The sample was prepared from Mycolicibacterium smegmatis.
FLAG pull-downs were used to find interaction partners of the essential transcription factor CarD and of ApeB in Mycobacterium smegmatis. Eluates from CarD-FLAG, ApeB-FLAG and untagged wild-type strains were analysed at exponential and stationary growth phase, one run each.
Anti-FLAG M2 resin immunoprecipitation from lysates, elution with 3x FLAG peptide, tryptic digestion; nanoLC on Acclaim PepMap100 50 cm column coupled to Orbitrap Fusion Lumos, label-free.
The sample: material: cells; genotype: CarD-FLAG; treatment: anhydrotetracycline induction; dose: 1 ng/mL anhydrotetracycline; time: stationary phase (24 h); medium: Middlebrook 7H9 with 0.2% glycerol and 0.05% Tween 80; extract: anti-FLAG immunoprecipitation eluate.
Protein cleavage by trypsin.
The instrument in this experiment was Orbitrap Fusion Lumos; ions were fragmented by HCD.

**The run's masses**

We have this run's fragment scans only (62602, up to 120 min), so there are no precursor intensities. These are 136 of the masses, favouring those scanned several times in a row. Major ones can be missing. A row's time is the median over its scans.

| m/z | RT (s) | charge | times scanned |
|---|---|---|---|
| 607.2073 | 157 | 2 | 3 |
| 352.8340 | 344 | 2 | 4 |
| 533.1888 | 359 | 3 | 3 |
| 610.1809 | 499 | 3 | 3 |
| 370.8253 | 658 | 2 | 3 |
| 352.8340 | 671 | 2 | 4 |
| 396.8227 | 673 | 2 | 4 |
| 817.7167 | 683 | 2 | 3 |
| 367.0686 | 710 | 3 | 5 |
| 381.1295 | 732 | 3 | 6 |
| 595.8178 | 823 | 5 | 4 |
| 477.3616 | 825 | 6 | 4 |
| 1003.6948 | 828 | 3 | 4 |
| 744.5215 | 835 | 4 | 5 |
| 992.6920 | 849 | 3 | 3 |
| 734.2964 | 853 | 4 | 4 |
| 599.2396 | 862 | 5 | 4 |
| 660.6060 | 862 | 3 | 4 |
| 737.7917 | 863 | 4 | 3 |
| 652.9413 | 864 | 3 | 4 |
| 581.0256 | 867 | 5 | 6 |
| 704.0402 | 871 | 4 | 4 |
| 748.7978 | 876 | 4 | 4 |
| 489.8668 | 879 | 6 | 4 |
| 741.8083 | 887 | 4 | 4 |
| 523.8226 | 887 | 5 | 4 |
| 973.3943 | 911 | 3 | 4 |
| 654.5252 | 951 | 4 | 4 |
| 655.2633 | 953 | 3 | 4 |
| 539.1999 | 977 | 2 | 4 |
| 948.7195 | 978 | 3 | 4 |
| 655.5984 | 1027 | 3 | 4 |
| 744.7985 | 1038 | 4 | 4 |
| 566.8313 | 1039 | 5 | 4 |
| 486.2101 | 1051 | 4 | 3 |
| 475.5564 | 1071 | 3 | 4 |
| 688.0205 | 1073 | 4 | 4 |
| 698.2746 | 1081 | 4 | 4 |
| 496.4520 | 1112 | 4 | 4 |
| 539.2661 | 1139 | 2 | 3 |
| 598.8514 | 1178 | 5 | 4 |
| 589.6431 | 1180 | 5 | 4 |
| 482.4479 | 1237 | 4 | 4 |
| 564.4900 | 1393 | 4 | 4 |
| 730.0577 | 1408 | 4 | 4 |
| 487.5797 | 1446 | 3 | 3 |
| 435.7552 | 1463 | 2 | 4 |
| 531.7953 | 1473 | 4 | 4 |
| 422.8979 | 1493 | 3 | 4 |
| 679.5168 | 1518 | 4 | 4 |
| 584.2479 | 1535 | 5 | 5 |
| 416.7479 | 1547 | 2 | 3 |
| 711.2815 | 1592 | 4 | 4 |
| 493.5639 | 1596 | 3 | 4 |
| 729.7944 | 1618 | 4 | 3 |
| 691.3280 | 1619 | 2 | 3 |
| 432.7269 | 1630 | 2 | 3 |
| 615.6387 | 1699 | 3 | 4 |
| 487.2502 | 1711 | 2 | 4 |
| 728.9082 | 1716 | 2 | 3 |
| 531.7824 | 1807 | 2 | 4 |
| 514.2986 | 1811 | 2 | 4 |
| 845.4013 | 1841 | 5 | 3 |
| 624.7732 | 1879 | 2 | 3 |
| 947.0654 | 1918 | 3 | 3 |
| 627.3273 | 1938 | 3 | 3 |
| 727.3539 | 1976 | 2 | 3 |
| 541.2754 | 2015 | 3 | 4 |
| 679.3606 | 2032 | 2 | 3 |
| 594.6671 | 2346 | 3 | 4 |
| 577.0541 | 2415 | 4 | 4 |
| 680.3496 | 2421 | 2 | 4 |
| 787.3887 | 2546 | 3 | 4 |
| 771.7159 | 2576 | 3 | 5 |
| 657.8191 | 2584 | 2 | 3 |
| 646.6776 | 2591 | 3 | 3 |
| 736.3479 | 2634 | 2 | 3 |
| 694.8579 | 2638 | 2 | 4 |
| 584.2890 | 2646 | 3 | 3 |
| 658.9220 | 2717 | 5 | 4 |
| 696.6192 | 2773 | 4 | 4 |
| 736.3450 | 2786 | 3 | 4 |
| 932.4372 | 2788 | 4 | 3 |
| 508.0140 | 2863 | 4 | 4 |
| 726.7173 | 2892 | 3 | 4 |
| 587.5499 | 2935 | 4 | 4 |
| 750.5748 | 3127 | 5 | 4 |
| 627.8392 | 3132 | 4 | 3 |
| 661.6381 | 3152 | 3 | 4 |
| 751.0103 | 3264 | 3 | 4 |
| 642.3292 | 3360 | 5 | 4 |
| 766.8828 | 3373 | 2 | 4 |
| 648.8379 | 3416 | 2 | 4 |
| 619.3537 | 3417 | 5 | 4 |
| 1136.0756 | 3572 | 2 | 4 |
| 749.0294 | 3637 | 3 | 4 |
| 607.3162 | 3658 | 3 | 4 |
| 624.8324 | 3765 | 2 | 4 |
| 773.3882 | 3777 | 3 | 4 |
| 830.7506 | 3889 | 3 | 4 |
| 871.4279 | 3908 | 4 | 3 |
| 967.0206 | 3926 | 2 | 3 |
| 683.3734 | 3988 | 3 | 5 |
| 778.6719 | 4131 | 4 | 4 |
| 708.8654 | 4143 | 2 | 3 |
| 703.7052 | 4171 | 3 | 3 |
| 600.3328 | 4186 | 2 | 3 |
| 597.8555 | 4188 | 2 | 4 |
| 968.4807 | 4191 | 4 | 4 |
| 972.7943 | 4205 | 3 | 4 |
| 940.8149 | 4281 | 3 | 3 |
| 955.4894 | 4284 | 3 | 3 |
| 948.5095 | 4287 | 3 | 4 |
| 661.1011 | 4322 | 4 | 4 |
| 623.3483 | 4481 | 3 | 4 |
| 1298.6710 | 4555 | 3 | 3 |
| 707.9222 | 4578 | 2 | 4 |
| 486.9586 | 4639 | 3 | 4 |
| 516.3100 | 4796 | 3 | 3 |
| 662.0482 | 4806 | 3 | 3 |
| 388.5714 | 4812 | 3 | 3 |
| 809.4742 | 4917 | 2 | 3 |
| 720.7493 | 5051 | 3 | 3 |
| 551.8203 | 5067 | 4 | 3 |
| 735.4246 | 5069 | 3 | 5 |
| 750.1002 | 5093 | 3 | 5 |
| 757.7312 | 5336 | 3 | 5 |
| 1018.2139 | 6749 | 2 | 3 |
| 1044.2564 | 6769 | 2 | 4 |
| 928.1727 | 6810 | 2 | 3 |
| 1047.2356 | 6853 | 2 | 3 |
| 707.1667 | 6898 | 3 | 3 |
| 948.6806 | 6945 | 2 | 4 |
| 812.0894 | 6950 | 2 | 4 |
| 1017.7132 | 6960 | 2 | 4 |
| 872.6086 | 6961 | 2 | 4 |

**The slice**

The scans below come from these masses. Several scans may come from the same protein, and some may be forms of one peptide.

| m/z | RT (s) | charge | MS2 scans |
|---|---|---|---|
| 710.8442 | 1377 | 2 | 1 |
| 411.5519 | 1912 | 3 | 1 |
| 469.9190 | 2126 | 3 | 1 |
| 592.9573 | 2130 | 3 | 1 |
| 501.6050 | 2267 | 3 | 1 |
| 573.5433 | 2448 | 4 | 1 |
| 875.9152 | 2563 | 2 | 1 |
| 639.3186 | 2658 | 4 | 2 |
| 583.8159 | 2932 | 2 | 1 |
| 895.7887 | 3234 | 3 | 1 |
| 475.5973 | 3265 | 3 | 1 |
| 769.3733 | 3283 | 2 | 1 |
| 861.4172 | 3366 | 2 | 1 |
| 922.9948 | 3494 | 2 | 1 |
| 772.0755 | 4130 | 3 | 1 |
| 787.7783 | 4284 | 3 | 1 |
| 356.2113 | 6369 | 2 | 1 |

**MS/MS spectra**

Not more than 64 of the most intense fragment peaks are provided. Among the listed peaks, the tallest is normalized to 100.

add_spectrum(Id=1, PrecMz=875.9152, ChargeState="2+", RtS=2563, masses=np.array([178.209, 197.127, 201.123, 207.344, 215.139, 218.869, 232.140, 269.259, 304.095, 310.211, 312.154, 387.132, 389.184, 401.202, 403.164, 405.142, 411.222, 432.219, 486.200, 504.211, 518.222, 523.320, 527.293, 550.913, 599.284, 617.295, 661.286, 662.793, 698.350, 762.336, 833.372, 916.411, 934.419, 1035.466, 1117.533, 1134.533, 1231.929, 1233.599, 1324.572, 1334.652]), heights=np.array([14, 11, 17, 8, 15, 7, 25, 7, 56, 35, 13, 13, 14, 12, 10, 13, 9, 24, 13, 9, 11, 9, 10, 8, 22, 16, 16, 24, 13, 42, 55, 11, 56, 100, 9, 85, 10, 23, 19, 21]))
Peptide call: GMDITVVTTATNDAEGR
Assignment confidence: 99%
Protein: Large ribosomal subunit protein uL5 (rplE, A0QSG1)
Peaks accounted for:
232.140: y2
432.219: y4
661.286: y6
762.336: y7
833.372: y8
934.419: y9
1035.466: y10
1134.533: y11
1233.599: y12
1334.652: y13
304.095: b3
518.222: b5
617.295: b6
916.411: y9-18
599.284: b6-18
698.350: b7-18
197.127: int. IT-18
201.123: int. TV
215.139: int. IT

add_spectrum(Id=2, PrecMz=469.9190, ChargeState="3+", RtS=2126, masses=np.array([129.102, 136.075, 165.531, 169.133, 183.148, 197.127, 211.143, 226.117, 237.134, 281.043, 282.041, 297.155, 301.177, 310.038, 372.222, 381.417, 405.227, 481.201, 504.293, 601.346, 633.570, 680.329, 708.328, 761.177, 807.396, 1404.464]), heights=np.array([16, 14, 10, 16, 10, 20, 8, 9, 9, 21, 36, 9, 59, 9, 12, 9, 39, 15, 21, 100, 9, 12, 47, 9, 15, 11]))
Peptide call: HVDEIGGVPVVMR
Assignment confidence: 99%
Protein: Dihydroxy-acid dehydratase (ilvD, I7FCR6)
Peaks accounted for:
405.227: y3
504.293: y4
601.346: y5
301.177: y5^2
237.134: b2
481.201: b4
708.328: b7
807.396: b8
680.329: a7
169.133: int. VP-28
197.127: int. VP

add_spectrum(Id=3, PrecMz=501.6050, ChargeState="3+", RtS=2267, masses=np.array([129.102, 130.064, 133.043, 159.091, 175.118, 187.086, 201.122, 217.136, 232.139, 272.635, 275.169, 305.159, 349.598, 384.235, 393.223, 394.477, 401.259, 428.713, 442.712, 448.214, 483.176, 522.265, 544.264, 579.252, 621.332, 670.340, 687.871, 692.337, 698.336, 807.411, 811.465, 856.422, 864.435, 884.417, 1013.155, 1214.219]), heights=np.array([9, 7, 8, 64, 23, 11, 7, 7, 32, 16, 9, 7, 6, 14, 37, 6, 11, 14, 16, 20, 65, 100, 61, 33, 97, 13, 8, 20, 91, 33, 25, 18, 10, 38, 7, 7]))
Peptide call: GAGLGKDVLLMTDGR
Assignment confidence: 90%
Protein: Dihydroxy-acid dehydratase (ilvD, I7FCR6)
Peaks accounted for:
175.118: y1
232.139: y2
448.214: y4
579.252: y5
692.337: y6
687.871: y13^2
811.465: b9
Looks chimeric with: RINC[+57.0215]PGWVEAFR (3+), giving b3 384.235, y3 393.223, y4 522.265, b4 544.264, y5 621.332, b6 698.336, y6 807.411, y7 864.435, b7 884.417

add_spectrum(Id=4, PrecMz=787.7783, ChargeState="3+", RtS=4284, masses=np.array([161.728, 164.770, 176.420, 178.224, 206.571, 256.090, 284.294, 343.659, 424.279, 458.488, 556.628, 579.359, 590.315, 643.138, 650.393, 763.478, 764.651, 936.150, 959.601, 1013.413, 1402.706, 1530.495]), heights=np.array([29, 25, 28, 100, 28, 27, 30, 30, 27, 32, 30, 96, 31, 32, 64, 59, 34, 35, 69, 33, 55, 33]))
Peptide call: DVLLDVADRYELPVLAPPIPR
Assignment confidence: 60%
Protein: Soj/para-related protein (MSMEI_1886, I7FHW4), if the peptide is right
Peaks accounted for:
579.359: y5
650.393: y6
763.478: y7
959.601: y9
1402.706: b12

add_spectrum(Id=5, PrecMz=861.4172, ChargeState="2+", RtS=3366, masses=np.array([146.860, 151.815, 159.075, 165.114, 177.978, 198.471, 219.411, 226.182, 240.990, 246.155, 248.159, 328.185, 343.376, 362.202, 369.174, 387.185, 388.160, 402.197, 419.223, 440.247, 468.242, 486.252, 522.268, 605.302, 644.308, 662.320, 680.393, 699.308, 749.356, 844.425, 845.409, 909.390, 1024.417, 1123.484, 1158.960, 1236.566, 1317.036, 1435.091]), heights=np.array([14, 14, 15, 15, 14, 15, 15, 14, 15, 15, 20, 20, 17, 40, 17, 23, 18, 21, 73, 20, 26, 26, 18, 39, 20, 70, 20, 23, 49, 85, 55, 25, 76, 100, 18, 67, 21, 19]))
Peptide call: GTLDVLVDEEEFEAR
Assignment confidence: 99%
Protein: Dihydroxy-acid dehydratase (ilvD, I7FCR6)
Peaks accounted for:
246.155: y2
522.268: y4
909.390: y7
1024.417: y8
1123.484: y9
1236.566: y10
159.075: b2
387.185: b4
486.252: b5
369.174: b4-18
468.242: b5-18
680.393: b7-18
328.185: int. LDV

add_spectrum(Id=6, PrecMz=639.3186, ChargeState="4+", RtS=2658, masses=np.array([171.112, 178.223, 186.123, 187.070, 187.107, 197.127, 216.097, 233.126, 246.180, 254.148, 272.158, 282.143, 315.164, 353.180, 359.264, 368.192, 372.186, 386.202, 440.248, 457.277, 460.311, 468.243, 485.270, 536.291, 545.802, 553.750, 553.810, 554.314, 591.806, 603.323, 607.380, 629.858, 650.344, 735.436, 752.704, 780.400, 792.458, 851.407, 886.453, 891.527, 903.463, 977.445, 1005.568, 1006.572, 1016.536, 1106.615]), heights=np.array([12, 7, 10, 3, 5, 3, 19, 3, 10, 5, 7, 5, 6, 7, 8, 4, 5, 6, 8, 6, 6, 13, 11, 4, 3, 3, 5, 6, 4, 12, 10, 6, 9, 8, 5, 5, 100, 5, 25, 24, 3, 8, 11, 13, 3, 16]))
Peptide call: EGLALVHC[+57.0215]DPYVEGKPWPYAPR
Assignment confidence: 90%
Protein: Glutamine synthetase, type III (glnT, A0R5P1)
Peaks accounted for:
603.323: y5
886.453: y7
536.291: y9^2
650.344: y11^2
780.400: y13^2
187.070: b2
591.806: y10-18^2
282.143: b3-18
353.180: b4-18
977.445: b9-18
272.158: a3
Looks chimeric with: GITNVGQFTLVK (2+), giving b2 171.112, y2 246.180, y3 359.264, b4 386.202, y4 460.311, b5 485.270, y5 607.380, y6 735.436, y7 792.458, y8 891.527, y9 1005.568, y10 1106.615

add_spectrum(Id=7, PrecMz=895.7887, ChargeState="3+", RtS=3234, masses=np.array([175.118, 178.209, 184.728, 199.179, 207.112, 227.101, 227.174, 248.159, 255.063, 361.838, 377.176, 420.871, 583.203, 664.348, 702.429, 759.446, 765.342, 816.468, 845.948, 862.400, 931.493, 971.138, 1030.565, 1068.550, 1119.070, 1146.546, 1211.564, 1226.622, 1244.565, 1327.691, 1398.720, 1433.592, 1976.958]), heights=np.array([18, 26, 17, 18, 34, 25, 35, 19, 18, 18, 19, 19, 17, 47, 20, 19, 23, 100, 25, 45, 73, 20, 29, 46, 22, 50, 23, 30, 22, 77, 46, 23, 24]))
Peptide call: FSGGTTGLC[+57.0215]VGHIAPEAVDGGPIAFVR
Assignment confidence: 90%
Protein: Dihydroxy-acid dehydratase (ilvD, I7FCR6)
Peaks accounted for:
175.118: y1
702.429: y6
759.446: y7
816.468: y8
931.493: y9
1030.565: y10
1327.691: y13
664.348: y13^2
1398.720: y14
207.112: a2
227.101: int. PE

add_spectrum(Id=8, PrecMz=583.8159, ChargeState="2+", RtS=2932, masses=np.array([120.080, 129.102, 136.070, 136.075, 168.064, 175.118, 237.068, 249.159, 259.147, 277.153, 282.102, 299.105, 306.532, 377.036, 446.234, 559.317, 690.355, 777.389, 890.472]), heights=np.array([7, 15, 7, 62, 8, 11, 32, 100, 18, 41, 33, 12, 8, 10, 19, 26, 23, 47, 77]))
Peptide call: YLLSMIAAER
Assignment confidence: 99%
Protein: Glutamine synthetase, type III (glnT, A0R5P1)
Peaks accounted for:
175.118: y1
446.234: y4
559.317: y5
690.355: y6
777.389: y7
890.472: y8
277.153: b2
249.159: a2
136.075: immonium Y

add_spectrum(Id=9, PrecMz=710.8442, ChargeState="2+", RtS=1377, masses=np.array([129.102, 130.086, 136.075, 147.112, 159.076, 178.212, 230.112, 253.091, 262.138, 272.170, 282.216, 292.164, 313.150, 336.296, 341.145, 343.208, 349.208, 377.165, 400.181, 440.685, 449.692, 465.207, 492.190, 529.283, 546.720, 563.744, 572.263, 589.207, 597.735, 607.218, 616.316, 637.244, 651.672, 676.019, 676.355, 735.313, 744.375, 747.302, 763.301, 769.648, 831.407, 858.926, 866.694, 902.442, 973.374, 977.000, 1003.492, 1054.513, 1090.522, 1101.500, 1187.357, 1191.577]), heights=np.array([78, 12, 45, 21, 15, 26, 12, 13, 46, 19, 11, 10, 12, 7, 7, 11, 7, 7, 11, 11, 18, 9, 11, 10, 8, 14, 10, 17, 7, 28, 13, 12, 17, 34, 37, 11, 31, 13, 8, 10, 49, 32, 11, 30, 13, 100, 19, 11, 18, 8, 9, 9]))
Peptide call: TGATSTASGASWAPR
Assignment confidence: 99%
Protein: Glutamine synthetase, type III (glnT, A0R5P1)
Peaks accounted for:
272.170: y2
343.208: y3
529.283: y4
616.316: y5
744.375: y7
831.407: y8
902.442: y9
1003.492: y10
1090.522: y11
1191.577: y12
159.076: b2
230.112: b3
313.150: b4-18
400.181: b5-18
572.263: b7-18

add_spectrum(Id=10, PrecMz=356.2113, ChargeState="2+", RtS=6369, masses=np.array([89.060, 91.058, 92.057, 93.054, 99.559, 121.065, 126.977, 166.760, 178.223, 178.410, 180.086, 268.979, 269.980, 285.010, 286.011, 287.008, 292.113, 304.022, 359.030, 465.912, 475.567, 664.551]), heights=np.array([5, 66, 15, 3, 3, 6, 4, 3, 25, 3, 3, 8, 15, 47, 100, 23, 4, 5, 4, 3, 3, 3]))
Peptide call: not identified

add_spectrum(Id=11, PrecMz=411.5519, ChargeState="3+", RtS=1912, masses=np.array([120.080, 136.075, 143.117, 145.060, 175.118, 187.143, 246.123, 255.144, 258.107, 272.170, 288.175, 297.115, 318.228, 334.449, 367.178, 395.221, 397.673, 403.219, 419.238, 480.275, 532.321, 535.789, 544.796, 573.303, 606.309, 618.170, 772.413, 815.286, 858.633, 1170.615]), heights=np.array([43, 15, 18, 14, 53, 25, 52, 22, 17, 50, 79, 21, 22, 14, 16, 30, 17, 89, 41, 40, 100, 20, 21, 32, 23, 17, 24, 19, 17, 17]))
Peptide call: SGEAVVDMLRR
Assignment confidence: 99%
Protein: Dihydroxy-acid dehydratase (ilvD, I7FCR6)
Peaks accounted for:
175.118: y1
288.175: y4^2
395.221: y6^2
480.275: y8^2
544.796: y9^2
573.303: y10^2
145.060: b2
772.413: y6-17
535.789: y9-18^2
258.107: int. GEA

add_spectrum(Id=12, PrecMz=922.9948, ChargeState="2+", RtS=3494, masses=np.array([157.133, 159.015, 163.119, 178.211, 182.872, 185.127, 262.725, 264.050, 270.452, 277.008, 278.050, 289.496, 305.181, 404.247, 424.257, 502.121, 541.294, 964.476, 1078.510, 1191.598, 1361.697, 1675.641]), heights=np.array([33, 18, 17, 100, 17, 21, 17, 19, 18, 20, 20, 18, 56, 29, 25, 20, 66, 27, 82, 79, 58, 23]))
Peptide call: ALLDAGLLNGEC[+57.0215]LTVTGK
Assignment confidence: 90%
Protein: Dihydroxy-acid dehydratase (ilvD, I7FCR6)
Peaks accounted for:
305.181: y3
404.247: y4
964.476: y9
1078.510: y10
1191.598: y11
1361.697: y13
185.127: b2
541.294: b6
157.133: a2

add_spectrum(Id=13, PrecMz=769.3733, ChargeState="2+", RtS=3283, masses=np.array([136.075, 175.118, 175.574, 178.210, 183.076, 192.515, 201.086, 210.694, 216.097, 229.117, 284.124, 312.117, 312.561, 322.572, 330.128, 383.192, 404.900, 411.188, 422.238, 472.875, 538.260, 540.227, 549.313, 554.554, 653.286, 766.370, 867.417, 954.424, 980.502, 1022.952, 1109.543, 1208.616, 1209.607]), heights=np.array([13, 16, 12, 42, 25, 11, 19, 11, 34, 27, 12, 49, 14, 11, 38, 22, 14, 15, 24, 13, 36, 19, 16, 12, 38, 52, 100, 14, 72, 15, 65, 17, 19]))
Peptide call: EAEVELTLDDFTR
Assignment confidence: 99%
Protein: Dihydroxy-acid dehydratase (ilvD, I7FCR6)
Peaks accounted for:
175.118: y1
538.260: y4
653.286: y5
766.370: y6
867.417: y7
980.502: y8
1109.543: y9
1208.616: y10
201.086: b2
330.128: b3
183.076: b2-18
312.117: b3-18
411.188: b4-18
540.227: b5-18
229.117: int. EV

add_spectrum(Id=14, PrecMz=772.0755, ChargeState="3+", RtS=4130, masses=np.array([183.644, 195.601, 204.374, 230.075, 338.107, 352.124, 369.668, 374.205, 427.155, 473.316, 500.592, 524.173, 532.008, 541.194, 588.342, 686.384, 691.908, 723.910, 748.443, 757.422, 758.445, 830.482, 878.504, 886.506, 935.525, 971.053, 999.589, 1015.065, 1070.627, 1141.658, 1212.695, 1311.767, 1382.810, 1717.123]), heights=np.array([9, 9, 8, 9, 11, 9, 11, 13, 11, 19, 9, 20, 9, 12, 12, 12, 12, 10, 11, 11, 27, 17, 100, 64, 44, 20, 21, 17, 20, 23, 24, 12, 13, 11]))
Peptide call: GGDGSANPYLAVAAALGAGLDGIKR
Assignment confidence: 99%
Protein: Glutamine synthetase, type III (glnT, A0R5P1)
Peaks accounted for:
473.316: y4
588.342: y5
758.445: y7
886.506: y9
999.589: y10
1070.627: y11
1141.658: y12
1212.695: y13
1311.767: y14
1382.810: y15
691.908: y15^2
748.443: y16^2
878.504: y18^2
935.525: y19^2
971.053: y20^2
230.075: b3
427.155: b6-18
541.194: b7-18
374.205: int. PYL

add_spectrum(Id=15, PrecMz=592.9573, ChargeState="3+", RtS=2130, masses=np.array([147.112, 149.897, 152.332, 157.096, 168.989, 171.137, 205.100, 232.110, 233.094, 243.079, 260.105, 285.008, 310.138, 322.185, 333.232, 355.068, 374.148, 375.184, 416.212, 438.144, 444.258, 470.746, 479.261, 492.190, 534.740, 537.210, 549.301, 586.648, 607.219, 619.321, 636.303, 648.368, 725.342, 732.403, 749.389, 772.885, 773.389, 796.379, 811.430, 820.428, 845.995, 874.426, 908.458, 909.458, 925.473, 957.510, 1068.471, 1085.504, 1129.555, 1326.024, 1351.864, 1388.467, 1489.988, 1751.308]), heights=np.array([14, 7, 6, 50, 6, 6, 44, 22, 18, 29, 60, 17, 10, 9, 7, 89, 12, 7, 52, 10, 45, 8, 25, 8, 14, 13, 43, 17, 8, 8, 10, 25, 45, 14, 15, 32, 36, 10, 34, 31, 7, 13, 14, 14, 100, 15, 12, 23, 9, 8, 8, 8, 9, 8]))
Peptide call: TMAENLAHIAPPDPDGK
Assignment confidence: 90%
Protein: Dihydroxy-acid dehydratase (ilvD, I7FCR6)
Peaks accounted for:
147.112: y1
416.212: y4
725.342: y7
796.379: y8
909.458: y9
772.885: y15^2
233.094: b2
205.100: a2
773.389: y15^2 iso1

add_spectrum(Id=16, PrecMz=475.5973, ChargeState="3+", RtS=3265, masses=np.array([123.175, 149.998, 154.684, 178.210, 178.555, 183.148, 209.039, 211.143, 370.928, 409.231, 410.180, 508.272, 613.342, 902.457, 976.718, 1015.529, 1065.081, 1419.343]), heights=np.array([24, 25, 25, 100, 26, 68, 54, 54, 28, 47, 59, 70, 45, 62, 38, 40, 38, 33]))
Peptide call: GAAPILGWLAHYR
Assignment confidence: 90%
Protein: Integral membrane protein (MSMEI_3747, I7FFI3)
Peaks accounted for:
902.457: y7
1015.529: y8
508.272: y8^2
613.342: y10^2
409.231: y10^3

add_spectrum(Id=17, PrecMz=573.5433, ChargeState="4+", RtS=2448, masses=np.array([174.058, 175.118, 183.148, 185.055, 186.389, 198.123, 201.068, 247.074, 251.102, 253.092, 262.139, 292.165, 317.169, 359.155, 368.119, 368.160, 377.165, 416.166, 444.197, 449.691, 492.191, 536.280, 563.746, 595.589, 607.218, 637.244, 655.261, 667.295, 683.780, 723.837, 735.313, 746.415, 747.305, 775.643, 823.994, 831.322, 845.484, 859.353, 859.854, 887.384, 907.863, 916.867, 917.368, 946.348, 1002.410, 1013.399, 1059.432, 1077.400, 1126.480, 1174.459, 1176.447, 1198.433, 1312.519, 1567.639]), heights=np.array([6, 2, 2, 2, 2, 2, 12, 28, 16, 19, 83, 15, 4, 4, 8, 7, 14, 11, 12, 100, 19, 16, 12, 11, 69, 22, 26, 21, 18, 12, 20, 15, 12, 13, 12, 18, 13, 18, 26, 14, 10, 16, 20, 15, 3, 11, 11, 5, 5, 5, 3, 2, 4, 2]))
Peptide call: DHGLLPIVIGDATGAAHPDHER
Assignment confidence: 90%
Protein: Isochorismatase hydrolase (MSMEI_4292, I7FPW5)
Peaks accounted for:
175.118: y1
667.295: y13^2
723.837: y14^2
253.092: b2
536.280: b5
317.169: b6^2
746.415: b7
845.484: b8

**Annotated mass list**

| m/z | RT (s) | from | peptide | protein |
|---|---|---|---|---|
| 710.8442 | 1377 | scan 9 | TGATSTASGASWAPR | glnT |
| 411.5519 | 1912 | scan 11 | SGEAVVDMLRR | ilvD |
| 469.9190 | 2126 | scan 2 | HVDEIGGVPVVMR | ilvD |
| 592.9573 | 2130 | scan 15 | TMAENLAHIAPPDPDGK | ilvD |
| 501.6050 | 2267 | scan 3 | GAGLGKDVLLMTDGR | ilvD |
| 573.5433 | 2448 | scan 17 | DHGLLPIVIGDATGAAHPDHER | Isochorismatase hydrolase (I7FPW5) |
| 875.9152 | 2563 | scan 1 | GMDITVVTTATNDAEGR | rplE |
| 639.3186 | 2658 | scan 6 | EGLALVHC[+57.0215]DPYVEGKPWPYAPR | glnT |
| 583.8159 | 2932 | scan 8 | YLLSMIAAER | glnT |
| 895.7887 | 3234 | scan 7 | FSGGTTGLC[+57.0215]VGHIAPEAVDGGPIAFVR | ilvD |
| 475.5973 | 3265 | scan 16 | GAAPILGWLAHYR | Integral membrane protein (I7FFI3) |
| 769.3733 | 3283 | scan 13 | EAEVELTLDDFTR | ilvD |
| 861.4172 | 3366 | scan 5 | GTLDVLVDEEEFEAR | ilvD |
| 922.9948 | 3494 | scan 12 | ALLDAGLLNGEC[+57.0215]LTVTGK | ilvD |
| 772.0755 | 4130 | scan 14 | GGDGSANPYLAVAAALGAGLDGIKR | glnT |
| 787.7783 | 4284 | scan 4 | DVLLDVADRYELPVLAPPIPR (uncertain) | Soj/para-related protein (I7FHW4), if the peptide is right |
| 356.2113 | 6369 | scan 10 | unlabelled | - |

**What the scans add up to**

- Scans 2, 3, 5, 7, 11, 12, 13 and 15: 8 peptides of Dihydroxy-acid dehydratase (ilvD, I7FCR6). These scans cover residues 250-260, 299-311, 332-379, 471-512 and 524-538 of its 571 residues.
- Scans 6, 8, 9 and 14: 4 peptides of Glutamine synthetase, type III (glnT, A0R5P1). These scans cover residues 82-103, 212-221, 297-311 and 336-360 of its 434 residues.